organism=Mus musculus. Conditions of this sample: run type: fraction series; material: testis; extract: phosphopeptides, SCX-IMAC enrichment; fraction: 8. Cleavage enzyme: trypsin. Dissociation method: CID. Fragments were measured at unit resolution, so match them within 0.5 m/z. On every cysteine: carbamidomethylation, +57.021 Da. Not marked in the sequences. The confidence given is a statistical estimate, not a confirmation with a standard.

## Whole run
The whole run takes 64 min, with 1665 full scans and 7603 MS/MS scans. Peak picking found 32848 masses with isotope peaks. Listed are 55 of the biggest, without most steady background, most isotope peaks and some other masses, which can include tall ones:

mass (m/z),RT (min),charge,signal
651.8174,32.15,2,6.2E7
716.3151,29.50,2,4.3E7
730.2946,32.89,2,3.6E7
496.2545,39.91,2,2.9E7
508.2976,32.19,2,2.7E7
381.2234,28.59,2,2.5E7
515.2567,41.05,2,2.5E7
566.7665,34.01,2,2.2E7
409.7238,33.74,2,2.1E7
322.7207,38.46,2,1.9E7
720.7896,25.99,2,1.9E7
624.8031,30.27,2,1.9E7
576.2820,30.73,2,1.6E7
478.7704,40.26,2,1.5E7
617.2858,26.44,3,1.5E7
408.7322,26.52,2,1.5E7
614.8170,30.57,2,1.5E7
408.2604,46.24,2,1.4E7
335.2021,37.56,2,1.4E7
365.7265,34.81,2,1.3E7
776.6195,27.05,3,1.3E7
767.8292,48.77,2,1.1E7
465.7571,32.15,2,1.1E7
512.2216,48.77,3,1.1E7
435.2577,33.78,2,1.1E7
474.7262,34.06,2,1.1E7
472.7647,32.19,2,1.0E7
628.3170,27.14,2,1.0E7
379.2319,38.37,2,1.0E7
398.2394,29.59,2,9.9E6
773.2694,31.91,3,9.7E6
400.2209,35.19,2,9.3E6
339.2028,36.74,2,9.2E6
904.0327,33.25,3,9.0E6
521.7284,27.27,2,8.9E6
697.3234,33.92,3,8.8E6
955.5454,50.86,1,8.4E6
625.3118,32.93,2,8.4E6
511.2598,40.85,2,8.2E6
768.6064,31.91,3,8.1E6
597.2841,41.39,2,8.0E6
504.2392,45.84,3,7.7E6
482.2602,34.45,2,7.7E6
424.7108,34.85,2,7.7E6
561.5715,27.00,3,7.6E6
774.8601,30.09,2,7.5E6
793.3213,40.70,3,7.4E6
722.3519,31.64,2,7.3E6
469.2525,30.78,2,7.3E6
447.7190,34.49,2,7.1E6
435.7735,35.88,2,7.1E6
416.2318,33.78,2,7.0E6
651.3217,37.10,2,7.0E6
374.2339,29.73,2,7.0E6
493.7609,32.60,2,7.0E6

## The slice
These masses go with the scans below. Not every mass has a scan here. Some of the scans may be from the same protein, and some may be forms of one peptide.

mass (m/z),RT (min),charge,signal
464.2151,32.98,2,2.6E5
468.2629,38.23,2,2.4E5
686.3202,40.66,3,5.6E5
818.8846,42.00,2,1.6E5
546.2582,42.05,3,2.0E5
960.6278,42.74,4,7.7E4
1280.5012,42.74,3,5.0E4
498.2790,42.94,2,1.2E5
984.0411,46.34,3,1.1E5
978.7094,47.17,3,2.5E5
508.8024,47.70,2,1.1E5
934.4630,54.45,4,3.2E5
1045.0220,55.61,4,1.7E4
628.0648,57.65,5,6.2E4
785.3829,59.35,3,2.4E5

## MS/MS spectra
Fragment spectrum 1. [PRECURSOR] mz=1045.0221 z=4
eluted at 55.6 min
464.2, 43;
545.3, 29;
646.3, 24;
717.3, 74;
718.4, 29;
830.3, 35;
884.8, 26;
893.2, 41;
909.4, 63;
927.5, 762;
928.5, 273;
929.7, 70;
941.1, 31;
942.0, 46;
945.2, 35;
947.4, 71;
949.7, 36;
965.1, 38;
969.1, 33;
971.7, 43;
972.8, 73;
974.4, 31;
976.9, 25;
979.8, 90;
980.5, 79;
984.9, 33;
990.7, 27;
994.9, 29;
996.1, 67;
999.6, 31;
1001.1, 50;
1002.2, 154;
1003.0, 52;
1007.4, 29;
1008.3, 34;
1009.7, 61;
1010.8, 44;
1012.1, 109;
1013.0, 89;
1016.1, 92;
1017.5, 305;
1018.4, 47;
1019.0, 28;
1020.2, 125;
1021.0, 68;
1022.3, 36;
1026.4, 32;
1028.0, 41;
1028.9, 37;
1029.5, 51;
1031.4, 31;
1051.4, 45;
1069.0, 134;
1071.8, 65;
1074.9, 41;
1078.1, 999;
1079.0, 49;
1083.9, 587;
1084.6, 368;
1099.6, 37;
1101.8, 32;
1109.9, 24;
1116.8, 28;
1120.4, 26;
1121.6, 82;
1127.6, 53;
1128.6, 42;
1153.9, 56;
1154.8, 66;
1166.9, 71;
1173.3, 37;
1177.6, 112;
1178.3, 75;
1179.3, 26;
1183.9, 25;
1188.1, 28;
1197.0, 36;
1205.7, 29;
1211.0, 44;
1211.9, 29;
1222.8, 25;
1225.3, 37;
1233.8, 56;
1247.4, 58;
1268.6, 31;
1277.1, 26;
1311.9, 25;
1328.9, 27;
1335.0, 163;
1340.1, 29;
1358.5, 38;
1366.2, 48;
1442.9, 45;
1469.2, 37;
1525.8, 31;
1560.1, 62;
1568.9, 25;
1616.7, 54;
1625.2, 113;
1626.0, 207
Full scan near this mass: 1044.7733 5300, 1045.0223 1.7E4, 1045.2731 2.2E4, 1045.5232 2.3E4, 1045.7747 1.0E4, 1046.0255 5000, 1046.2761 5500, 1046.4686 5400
Suggested sequence: DLGRSSSSLLAS[Phospho]PS[Phospho]HIAAKEPTPSIASDISLPIATQELR with an M+1 precursor
Confidence: less likely
Could also be: DLGRSSSSLLAS[Phospho]PSHIAAKEPT[Phospho]PSIASDISLPIATQELR with an M+1 precursor (less likely); DLGRS[Phospho]SSSLLAS[Phospho]PSHIAAKEPTPSIASDISLPIATQELR with an M+1 precursor (less likely); DLGRSS[Phospho]SSLLAS[Phospho]PSHIAAKEPTPSIASDISLPIATQELR with an M+1 precursor (less likely)
Same sequence; the site is what is uncertain.
Source protein: Extended synaptotagmin-2 (Esyt2, Q3TZZ7), if the peptide is right
Annotated peaks under the best match: {"y4": 545.3, "y5": 646.3, "y6": 717.3, "y7": 830.3, "y8": 927.5, "y10": 1127.6, "b20++": 1084.6, "b28+++": 979.8, "b29+++": 1017.5, "b34+++": 1177.6, "b38+++": 1335.0, "b31-H2O+++": 1078.1, "b33-H3PO4+++": 1121.6, "b21-H3PO4++ or b31+++": 1083.9, "b31++ or b32-H3PO4++": 1625.2, "y6 iso1": 718.4, "y8 iso1": 928.5, "y10 iso1": 1128.6}

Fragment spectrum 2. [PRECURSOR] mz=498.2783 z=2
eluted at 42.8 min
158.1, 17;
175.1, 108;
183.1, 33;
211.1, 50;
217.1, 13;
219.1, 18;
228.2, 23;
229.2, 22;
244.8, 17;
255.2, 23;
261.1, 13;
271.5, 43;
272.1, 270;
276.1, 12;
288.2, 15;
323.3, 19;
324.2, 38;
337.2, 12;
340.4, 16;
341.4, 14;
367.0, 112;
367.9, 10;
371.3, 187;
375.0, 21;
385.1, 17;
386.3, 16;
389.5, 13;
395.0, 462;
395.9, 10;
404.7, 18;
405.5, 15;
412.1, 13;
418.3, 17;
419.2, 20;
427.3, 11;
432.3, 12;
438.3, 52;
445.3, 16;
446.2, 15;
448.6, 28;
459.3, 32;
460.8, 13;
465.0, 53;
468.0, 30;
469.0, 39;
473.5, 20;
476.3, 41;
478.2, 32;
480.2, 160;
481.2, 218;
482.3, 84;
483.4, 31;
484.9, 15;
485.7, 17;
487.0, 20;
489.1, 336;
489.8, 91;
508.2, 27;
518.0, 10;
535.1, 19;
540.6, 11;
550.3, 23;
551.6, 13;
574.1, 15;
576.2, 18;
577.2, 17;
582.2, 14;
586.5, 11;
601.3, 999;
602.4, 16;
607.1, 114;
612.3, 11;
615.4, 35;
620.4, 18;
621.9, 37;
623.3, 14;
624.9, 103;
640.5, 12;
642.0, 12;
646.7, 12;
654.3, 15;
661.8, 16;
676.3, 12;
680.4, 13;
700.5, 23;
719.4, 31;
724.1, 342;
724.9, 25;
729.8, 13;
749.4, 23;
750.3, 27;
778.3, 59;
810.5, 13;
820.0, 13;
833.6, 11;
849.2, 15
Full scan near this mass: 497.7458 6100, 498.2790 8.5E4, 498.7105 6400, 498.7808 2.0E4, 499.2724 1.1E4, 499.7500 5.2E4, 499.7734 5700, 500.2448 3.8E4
Suggested sequence: [Gln->pyro-Glu]-QLAVTEVPR
Confidence: highly likely
Source protein: Transketolase-like protein 2 (Tktl2, Q9D4D4)
Annotated peaks: {"y1": 175.1, "y2": 272.1, "y3": 371.3, "y5": 601.3, "y6": 700.5, "b4": 395.0, "b7": 724.1, "y2-NH3": 255.2, "b5-H2O": 478.2, "b6-H2O": 607.1, "parent-H2O++": 489.1, "b4 iso1": 395.9, "y5 iso1": 602.4}

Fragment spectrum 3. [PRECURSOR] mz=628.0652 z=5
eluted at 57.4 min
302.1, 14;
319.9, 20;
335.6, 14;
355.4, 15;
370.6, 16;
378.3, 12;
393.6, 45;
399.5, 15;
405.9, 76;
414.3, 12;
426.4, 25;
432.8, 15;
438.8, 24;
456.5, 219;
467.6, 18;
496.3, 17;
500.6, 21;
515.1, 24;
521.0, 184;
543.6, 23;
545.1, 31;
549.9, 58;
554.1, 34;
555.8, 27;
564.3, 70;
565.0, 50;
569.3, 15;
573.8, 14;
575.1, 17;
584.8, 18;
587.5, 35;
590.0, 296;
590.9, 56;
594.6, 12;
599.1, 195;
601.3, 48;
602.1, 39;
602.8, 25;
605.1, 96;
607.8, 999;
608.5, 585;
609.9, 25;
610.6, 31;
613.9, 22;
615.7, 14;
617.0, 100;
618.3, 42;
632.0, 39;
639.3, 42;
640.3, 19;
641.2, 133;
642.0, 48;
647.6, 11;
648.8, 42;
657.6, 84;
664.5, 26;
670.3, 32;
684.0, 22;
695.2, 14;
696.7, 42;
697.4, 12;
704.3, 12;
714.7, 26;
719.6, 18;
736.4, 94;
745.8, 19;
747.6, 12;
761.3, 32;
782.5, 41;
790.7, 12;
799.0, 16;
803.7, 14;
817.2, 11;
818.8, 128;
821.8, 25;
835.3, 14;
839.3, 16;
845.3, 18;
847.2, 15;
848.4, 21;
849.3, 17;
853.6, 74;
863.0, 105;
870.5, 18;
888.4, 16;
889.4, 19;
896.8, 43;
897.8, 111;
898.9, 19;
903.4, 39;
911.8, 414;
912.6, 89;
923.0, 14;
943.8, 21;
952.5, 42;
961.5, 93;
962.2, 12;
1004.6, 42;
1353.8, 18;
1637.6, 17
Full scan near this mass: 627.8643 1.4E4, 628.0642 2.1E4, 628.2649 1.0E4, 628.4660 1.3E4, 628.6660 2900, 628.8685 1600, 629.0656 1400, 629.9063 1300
Suggested sequence: DQDS[Phospho]S[Phospho]DDERALEDWVSSETTALPRPR with an M+1 precursor
Confidence: almost certain
Source protein: DDB1- and CUL4-associated factor 8 (Dcaf8, Q8N7N5)
Annotated peaks: {"y5++": 319.9, "y7++": 405.9, "y8++": 456.5, "y9++": 521.0, "y10++": 564.3, "y11++": 607.8, "y12++": 657.6, "b9++": 605.1, "b12++": 761.3, "b13++": 818.8, "b14++": 911.8, "b15++": 961.5, "b9-H3PO4++": 555.8, "b14-H3PO4++": 863.0, "b15-H2O++": 952.5, "parent-H3PO4^5": 608.5}

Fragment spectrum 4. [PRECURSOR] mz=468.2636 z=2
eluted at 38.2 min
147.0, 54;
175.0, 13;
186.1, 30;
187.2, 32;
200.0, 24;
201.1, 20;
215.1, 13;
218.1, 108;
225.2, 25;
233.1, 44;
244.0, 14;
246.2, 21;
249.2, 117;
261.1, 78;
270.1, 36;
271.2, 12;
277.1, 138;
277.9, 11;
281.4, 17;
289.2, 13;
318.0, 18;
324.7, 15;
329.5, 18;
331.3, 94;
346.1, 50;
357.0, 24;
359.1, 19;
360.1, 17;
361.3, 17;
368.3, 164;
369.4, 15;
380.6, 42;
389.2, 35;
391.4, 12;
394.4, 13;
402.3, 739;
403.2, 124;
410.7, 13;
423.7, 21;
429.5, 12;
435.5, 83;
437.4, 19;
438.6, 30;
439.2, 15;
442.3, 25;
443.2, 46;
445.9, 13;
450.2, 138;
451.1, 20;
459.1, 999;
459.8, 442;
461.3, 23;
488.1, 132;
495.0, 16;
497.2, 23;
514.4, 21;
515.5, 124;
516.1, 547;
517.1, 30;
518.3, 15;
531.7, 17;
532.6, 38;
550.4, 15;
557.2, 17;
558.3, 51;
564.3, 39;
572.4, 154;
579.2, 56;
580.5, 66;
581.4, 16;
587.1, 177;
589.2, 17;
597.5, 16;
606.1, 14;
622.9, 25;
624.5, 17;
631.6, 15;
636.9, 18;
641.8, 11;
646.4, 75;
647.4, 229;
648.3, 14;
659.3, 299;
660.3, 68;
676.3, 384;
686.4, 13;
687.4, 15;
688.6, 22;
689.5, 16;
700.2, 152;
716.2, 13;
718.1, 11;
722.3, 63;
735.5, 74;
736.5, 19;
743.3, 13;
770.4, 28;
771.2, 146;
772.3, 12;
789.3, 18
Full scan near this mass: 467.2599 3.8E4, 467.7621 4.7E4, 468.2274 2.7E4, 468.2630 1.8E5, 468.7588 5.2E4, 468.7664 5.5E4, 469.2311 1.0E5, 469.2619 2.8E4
Suggested sequence: EAYGLALAK
Confidence: almost certain
Source protein: Transketolase-like protein 2 (Tktl2, Q9D4D4)
Annotated peaks: {"y1": 147.0, "y2": 218.1, "y3": 331.3, "y4": 402.3, "y5": 515.5, "y6": 572.4, "y7": 735.5, "y7++": 368.3, "b3-H2O": 346.1, "parent-H2O++": 459.1, "y7 iso1": 736.5}

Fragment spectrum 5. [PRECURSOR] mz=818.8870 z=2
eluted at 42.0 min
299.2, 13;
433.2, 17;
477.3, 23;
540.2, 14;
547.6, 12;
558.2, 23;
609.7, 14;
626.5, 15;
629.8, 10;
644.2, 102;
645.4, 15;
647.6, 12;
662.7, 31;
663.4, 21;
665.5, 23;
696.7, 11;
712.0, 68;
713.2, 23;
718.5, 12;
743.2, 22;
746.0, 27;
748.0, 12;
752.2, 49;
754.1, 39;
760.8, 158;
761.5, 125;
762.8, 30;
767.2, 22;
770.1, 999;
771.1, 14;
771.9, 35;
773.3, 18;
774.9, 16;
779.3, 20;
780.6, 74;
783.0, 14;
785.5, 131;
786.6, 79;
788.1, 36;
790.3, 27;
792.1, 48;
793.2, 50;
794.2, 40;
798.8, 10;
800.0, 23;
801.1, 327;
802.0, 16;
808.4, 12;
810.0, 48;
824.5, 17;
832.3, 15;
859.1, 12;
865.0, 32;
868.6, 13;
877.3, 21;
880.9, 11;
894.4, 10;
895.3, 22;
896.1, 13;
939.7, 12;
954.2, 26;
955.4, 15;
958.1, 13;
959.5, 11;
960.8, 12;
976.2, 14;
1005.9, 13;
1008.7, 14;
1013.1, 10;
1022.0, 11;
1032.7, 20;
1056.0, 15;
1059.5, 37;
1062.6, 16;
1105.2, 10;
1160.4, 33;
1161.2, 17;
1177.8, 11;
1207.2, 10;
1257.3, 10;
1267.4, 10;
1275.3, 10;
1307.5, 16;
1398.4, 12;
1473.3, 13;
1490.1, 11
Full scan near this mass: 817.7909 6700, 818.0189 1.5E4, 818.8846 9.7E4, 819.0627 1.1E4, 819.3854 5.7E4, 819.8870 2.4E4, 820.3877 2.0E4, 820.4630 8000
Suggested sequence: LTFDTTFS[Phospho]PNTGKK
Confidence: highly likely
Source protein: Non-selective voltage-gated ion channel VDAC2 (Vdac2, Q60930)
Annotated peaks: {"y6": 644.2, "y9": 1059.5, "y10": 1160.4, "y12++": 712.0, "b4": 477.3, "y7-H2O": 793.2, "y12-H3PO4++": 662.7, "b8-H3PO4": 895.3, "parent-H3PO4++": 770.1, "parent-H2O++": 810.0, "b8-H3PO4 iso1": 896.1}

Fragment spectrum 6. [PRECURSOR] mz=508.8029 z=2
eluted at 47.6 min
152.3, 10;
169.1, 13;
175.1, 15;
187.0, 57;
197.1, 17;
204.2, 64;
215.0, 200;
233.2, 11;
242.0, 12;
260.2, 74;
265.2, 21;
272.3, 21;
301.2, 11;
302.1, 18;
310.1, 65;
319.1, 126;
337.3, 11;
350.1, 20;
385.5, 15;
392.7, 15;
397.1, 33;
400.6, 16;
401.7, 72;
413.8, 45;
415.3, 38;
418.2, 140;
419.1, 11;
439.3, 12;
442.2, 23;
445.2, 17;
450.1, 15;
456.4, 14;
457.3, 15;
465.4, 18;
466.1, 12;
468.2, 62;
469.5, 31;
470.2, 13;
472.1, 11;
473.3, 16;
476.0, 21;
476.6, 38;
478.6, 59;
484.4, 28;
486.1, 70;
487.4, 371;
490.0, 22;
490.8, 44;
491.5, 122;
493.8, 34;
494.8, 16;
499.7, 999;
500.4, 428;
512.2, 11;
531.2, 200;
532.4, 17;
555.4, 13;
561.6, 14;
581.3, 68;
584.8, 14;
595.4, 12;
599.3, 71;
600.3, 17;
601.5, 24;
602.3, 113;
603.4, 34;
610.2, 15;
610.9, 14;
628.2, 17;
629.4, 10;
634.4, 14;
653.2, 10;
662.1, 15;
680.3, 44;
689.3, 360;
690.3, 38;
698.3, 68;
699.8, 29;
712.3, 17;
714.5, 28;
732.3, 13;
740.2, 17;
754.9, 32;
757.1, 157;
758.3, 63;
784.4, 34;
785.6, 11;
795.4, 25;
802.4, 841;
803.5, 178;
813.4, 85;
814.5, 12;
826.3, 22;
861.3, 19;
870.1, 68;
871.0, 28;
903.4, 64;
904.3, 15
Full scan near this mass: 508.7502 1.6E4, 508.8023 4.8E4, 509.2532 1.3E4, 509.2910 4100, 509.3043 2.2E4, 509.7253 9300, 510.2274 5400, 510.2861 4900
Suggested sequence: LTLSALVDGK
Confidence: almost certain
Source protein: Non-selective voltage-gated ion channel VDAC2 (Vdac2, Q60930)
Annotated peaks: {"y2": 204.2, "y3": 319.1, "y4": 418.2, "y5": 531.2, "y6": 602.3, "y7": 689.3, "y8": 802.4, "y9": 903.4, "b2": 215.0, "b4": 415.3, "b5": 486.1, "b6": 599.3, "b7": 698.3, "b8": 813.4, "y8-H2O": 784.4, "b3-H2O": 310.1, "b4-H2O": 397.1, "b5-H2O": 468.2, "b6-H2O": 581.3, "b7-H2O": 680.3, "b8-H2O": 795.4, "parent-H2O++": 499.7, "y4 iso1": 419.1, "y5 iso1": 532.4, "b6 iso1": 600.3, "y6 iso1": 603.4, "y7 iso1": 690.3, "y8 iso1": 803.5, "b8 iso1": 814.5, "y9 iso1": 904.3}

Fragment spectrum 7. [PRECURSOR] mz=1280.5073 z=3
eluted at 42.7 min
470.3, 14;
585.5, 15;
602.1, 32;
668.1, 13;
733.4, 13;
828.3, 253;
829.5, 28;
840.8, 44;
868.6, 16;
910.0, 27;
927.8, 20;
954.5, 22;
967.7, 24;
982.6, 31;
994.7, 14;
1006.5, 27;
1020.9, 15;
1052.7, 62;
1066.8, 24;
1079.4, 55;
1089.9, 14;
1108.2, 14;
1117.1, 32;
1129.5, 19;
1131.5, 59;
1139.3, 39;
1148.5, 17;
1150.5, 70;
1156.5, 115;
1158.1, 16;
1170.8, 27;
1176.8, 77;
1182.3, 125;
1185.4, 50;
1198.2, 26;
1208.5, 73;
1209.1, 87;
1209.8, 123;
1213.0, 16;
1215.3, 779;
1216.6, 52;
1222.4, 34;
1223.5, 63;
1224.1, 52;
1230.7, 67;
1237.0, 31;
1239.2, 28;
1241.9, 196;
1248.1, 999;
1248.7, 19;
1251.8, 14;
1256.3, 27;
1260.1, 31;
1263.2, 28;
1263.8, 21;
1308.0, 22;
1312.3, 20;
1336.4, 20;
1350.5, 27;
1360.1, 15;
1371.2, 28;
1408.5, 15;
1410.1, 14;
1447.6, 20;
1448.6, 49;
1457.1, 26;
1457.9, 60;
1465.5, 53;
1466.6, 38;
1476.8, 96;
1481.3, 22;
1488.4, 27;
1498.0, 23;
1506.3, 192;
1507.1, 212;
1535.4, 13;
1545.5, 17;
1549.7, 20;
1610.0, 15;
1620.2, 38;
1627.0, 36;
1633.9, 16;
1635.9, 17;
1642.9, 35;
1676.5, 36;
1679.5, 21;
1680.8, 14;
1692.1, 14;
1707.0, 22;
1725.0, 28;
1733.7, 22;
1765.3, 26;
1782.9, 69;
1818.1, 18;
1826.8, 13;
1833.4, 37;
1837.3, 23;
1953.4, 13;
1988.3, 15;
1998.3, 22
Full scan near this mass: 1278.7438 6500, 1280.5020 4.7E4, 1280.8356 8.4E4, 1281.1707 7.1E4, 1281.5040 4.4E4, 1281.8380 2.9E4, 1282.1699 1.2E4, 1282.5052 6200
Suggested sequence: FQDS[Phospho]S[Phospho]S[Phospho]EEEDIAEEADHSKPSPGEAVPENEAIR
Confidence: highly likely
Source protein: Nucleolar protein 8 (Nol8, Q3UHX0)
Annotated peaks: {"y5": 602.1, "y7": 828.3, "y16++": 840.8, "y20++": 1066.8, "y21++": 1131.5, "y23++": 1223.5, "y30++": 1725.0, "y13-H2O": 1350.5, "y14-H2O": 1447.6, "y23-NH3++": 1215.3, "y31-H3PO4++": 1733.7, "b21-H3PO4++": 1230.7, "b23-H3PO4++": 1308.0, "b26++ or b27-H3PO4++": 1506.3, "parent-H3PO4+++": 1248.1}

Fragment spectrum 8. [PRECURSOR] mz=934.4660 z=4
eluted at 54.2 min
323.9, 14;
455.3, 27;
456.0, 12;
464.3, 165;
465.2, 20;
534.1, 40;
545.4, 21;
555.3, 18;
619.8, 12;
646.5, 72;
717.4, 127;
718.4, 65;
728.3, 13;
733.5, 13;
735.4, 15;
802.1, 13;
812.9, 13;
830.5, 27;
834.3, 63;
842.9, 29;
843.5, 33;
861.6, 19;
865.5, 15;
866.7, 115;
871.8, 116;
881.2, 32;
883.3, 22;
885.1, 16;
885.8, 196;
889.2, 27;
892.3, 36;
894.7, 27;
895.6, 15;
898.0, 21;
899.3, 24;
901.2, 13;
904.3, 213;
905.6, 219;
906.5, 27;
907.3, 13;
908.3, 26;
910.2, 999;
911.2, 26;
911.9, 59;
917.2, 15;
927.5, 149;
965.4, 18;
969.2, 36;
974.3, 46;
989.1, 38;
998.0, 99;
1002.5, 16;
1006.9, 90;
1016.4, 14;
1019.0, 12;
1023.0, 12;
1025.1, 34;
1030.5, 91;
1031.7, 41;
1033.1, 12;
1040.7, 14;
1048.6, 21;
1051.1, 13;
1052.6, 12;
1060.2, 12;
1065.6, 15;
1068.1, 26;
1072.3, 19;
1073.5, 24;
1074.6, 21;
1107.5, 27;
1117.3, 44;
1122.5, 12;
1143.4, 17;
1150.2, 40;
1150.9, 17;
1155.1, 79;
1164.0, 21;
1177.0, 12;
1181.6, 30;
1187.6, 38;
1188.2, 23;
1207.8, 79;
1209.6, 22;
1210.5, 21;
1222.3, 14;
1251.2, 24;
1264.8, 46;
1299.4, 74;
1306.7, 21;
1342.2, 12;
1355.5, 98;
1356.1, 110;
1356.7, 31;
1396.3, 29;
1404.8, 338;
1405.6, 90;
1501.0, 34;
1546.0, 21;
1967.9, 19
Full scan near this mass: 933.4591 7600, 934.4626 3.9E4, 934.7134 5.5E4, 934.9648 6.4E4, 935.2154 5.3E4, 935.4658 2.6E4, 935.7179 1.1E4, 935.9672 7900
Suggested sequence: SSSSLLASPSHIAAKEPTPSIAS[Phospho]DIS[Phospho]LPIATQELR
Confidence: less likely
Could also be: SSSSLLASPSHIAAKEPT[Phospho]PSIASDIS[Phospho]LPIATQELR (less likely); SSSSLLASPSHIAAKEPTPS[Phospho]IASDIS[Phospho]LPIATQELR (less likely); SSSSLLAS[Phospho]PSHIAAKEPTPSIASDIS[Phospho]LPIATQELR (less likely)
Same sequence; the site is what is uncertain.
Source protein: Extended synaptotagmin-2 (Esyt2, Q3TZZ7), if the peptide is right
Annotated peaks under the best match: {"y4": 545.4, "y6": 717.4, "y8": 927.5, "y8++": 464.3, "y10": 1207.8, "b18++": 883.3, "b25++": 1264.8, "b27++": 1404.8, "b29+++": 1006.9, "b26-H3PO4++": 1299.4, "b26-H3PO4+++": 866.7, "b27-H3PO4++": 1356.1, "b27-H3PO4+++": 904.3, "b29-H2O++": 1501.0, "b30-H3PO4+++ or y28-H3PO4+++": 998.0, "parent-H3PO4++++": 910.2, "y6 iso1": 718.4}

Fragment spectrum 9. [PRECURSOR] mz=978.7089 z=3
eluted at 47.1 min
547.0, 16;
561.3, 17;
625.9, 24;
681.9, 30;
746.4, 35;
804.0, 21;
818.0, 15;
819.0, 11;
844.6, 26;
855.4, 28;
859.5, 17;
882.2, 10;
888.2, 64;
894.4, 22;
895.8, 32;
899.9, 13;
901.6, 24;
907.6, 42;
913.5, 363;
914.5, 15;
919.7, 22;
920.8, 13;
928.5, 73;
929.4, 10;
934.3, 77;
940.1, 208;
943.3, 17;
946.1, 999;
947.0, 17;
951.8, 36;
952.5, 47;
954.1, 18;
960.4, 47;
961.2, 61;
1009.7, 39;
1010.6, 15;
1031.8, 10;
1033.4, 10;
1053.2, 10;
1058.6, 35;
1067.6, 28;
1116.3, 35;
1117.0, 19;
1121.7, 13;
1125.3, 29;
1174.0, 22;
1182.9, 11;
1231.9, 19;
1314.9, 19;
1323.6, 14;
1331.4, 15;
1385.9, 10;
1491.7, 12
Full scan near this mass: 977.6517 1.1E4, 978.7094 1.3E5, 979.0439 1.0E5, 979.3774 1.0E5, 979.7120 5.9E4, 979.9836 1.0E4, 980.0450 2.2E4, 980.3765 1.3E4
Suggested sequence: SSMS[Phospho]DDDVDS[Phospho]EDELKMMIAKEENR
Confidence: about even
Could also be: SS[Phospho]MSDDDVDS[Phospho]EDELKMMIAKEENR (less likely); S[Phospho]SMSDDDVDS[Phospho]EDELKMMIAKEENR (less likely)
Same sequence; the site is what is uncertain.
Source protein: Nucleolar protein 8 (Nol8, Q3UHX0)
Annotated peaks under the best match: {"y11++": 681.9, "y13++": 804.0, "y15++": 951.8, "y19++": 1174.0, "b15++": 907.6, "y16-H3PO4++": 960.4, "y18-H3PO4++": 1067.6, "y19-H3PO4++": 1125.3, "b9-H3PO4": 934.3, "parent-H3PO4+++": 946.1}

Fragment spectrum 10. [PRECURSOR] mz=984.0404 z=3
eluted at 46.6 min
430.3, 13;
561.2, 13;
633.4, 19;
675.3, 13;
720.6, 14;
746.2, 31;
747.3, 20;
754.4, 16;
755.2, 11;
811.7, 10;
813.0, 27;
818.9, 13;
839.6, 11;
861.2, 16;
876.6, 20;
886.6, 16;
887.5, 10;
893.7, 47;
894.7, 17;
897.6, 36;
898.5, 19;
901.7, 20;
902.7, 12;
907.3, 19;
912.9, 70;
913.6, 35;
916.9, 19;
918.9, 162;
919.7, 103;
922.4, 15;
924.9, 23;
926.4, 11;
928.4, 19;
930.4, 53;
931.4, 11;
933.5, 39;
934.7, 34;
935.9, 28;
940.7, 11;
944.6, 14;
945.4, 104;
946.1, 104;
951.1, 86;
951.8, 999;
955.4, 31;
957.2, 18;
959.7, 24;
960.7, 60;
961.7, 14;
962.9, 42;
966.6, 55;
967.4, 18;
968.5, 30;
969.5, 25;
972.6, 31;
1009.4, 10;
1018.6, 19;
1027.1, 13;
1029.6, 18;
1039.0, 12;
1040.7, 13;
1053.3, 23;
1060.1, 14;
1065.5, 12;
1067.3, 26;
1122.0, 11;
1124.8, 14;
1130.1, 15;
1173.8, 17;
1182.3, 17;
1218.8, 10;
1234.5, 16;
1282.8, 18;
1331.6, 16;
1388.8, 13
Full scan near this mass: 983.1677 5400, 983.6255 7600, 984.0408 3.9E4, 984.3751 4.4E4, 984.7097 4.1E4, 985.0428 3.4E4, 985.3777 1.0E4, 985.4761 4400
Suggested sequence: S[Phospho]SMSDDDVDS[Phospho]EDELKM[Oxidation]MIAKEENR
Confidence: less likely
Could also be: SS[Phospho]MSDDDVDS[Phospho]EDELKM[Oxidation]MIAKEENR (less likely); SSMS[Phospho]DDDVDS[Phospho]EDELKM[Oxidation]MIAKEENR (less likely); S[Phospho]SMS[Phospho]DDDVDSEDELKM[Oxidation]MIAKEENR (less likely)
Same sequence; the site is what is uncertain.
Source protein: Nucleolar protein 8 (Nol8, Q3UHX0), if the peptide is right
Annotated peaks under the best match: {"y6": 746.2, "y14++": 876.6, "y17++": 1067.3, "y15-H2O++": 951.1, "y16-H3PO4++": 968.5, "parent-H3PO4+++": 951.8, "y6 iso1": 747.3}

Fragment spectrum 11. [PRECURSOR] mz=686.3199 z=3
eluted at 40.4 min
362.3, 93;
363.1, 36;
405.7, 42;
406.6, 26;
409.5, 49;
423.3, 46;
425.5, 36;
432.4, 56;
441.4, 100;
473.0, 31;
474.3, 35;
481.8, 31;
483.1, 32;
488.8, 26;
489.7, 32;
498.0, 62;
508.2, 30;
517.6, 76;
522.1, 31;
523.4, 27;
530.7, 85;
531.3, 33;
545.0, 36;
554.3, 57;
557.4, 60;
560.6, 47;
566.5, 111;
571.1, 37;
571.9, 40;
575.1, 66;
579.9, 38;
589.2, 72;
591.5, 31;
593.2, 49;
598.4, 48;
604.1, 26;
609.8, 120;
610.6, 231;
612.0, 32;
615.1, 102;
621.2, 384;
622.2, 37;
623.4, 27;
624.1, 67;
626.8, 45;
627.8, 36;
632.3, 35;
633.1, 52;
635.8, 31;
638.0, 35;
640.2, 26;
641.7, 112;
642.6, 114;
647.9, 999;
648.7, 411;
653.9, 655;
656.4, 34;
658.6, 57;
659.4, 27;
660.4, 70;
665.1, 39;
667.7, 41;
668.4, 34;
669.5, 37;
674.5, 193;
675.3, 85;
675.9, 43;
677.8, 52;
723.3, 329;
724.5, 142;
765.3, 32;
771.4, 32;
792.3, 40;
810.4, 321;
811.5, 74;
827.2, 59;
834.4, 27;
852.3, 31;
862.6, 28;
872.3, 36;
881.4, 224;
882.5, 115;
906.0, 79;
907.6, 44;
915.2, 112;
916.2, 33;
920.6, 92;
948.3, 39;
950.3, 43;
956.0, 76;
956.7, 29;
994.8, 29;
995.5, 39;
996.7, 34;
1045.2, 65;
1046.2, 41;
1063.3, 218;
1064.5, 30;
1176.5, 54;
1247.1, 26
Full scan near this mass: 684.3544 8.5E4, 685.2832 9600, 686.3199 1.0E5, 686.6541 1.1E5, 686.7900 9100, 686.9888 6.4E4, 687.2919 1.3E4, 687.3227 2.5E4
Suggested sequence: DLGRS[Phospho]SS[Phospho]SLLASPSHIAAK
Confidence: about even
Could also be: DLGRS[Phospho]S[Phospho]SSLLASPSHIAAK (less likely); DLGRS[Phospho]SSS[Phospho]LLASPSHIAAK (less likely); DLGRSS[Phospho]S[Phospho]SLLASPSHIAAK (less likely)
Same sequence; the site is what is uncertain.
Source protein: Extended synaptotagmin-2 (Esyt2, Q3TZZ7)
Annotated peaks under the best match: {"y7": 723.3, "y7++": 362.3, "y8": 810.4, "y9": 881.4, "y9++": 441.4, "y17++": 915.2, "y17+++": 610.6, "y18+++": 647.9, "b8": 950.3, "b9": 1063.3, "b10": 1176.5, "b17++": 920.6, "b8-H3PO4": 852.3, "b11-H2O++": 615.1, "parent-H3PO4+++": 653.9, "y7 iso1": 724.5, "y8 iso1": 811.5, "y9 iso1": 882.5, "b9 iso1": 1064.5}

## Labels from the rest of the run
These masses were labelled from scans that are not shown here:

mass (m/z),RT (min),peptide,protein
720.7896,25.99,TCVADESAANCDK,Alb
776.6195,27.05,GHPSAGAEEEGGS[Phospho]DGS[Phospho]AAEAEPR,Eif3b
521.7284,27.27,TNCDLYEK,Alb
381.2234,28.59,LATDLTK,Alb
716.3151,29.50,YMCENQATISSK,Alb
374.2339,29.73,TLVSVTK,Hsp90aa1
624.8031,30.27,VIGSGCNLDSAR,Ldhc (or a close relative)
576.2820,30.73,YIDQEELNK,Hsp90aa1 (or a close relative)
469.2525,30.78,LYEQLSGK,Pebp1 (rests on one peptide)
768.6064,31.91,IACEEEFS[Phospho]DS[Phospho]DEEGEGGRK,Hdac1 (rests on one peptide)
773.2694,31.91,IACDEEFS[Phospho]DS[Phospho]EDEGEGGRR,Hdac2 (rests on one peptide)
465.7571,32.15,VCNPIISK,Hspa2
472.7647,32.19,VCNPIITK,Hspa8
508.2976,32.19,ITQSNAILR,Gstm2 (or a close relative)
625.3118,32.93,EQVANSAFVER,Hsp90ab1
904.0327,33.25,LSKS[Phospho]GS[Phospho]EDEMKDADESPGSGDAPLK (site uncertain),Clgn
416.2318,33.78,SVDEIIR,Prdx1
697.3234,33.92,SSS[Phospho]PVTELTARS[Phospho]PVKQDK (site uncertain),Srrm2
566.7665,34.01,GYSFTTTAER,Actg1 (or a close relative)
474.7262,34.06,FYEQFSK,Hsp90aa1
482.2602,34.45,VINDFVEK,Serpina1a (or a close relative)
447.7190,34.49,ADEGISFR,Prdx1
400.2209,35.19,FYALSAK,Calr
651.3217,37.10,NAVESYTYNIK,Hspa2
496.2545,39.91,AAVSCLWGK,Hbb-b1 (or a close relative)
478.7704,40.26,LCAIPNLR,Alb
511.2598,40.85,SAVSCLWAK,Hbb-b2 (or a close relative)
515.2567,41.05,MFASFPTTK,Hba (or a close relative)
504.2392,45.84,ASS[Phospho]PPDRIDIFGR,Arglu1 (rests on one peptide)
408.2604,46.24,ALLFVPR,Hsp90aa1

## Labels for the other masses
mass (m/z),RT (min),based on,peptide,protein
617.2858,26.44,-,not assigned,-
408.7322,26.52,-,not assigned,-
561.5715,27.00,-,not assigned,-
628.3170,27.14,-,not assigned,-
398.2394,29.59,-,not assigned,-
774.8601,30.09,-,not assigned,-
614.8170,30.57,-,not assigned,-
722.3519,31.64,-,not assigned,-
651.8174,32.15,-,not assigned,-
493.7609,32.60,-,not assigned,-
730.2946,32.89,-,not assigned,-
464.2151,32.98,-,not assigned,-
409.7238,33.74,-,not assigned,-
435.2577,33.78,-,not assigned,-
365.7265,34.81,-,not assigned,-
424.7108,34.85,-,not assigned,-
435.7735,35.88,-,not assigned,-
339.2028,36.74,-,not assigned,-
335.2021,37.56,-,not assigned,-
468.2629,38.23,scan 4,EAYGLALAK,Tktl2
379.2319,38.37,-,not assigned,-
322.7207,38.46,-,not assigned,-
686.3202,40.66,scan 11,DLGRS[Phospho]SS[Phospho]SLLASPSHIAAK (site uncertain),Esyt2
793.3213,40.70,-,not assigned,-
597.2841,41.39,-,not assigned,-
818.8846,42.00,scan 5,LTFDTTFS[Phospho]PNTGKK,Vdac2
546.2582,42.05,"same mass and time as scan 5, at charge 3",LTFDTTFS[Phospho]PNTGKK,Vdac2
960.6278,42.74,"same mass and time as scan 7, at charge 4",FQDS[Phospho]S[Phospho]S[Phospho]EEEDIAEEADHSKPSPGEAVPENEAIR,Nol8
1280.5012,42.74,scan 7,FQDS[Phospho]S[Phospho]S[Phospho]EEEDIAEEADHSKPSPGEAVPENEAIR,Nol8
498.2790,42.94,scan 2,[Gln->pyro-Glu]-QLAVTEVPR,Tktl2
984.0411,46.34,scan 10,S[Phospho]SMSDDDVDS[Phospho]EDELKM[Oxidation]MIAKEENR (only a guess),"Nol8, if the peptide is right"
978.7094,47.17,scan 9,SSMS[Phospho]DDDVDS[Phospho]EDELKMMIAKEENR (site uncertain),Nol8
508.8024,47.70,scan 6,LTLSALVDGK,Vdac2
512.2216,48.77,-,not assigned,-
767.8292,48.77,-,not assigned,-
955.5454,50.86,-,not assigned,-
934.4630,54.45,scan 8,SSSSLLASPSHIAAKEPTPSIAS[Phospho]DIS[Phospho]LPIATQELR (only a guess),"Esyt2, if the peptide is right"
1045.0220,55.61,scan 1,DLGRSSSSLLAS[Phospho]PS[Phospho]HIAAKEPTPSIASDISLPIATQELR with an M+1 precursor (only a guess),"Esyt2, if the peptide is right"
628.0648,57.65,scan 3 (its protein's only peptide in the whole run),DQDS[Phospho]S[Phospho]DDERALEDWVSSETTALPRPR with an M+1 precursor,Dcaf8 (rests on one peptide)
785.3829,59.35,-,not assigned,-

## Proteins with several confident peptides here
- Scans 2 and 4: 2 peptides of Transketolase-like protein 2 (Tktl2, Q9D4D4). These scans cover residues 324-332 and 591-599 of its 627 residues.
- Scans 5 and 6: 2 peptides of Non-selective voltage-gated ion channel VDAC2 (Vdac2, Q60930). These scans cover residues 109-122 and 269-278 of its 295 residues.
- Scans 7 and 9: 2 peptides of Nucleolar protein 8 (Nol8, Q3UHX0). These scans cover residues 297-320 and 1060-1092 of its 1147 residues. Scan 10 may belong here too.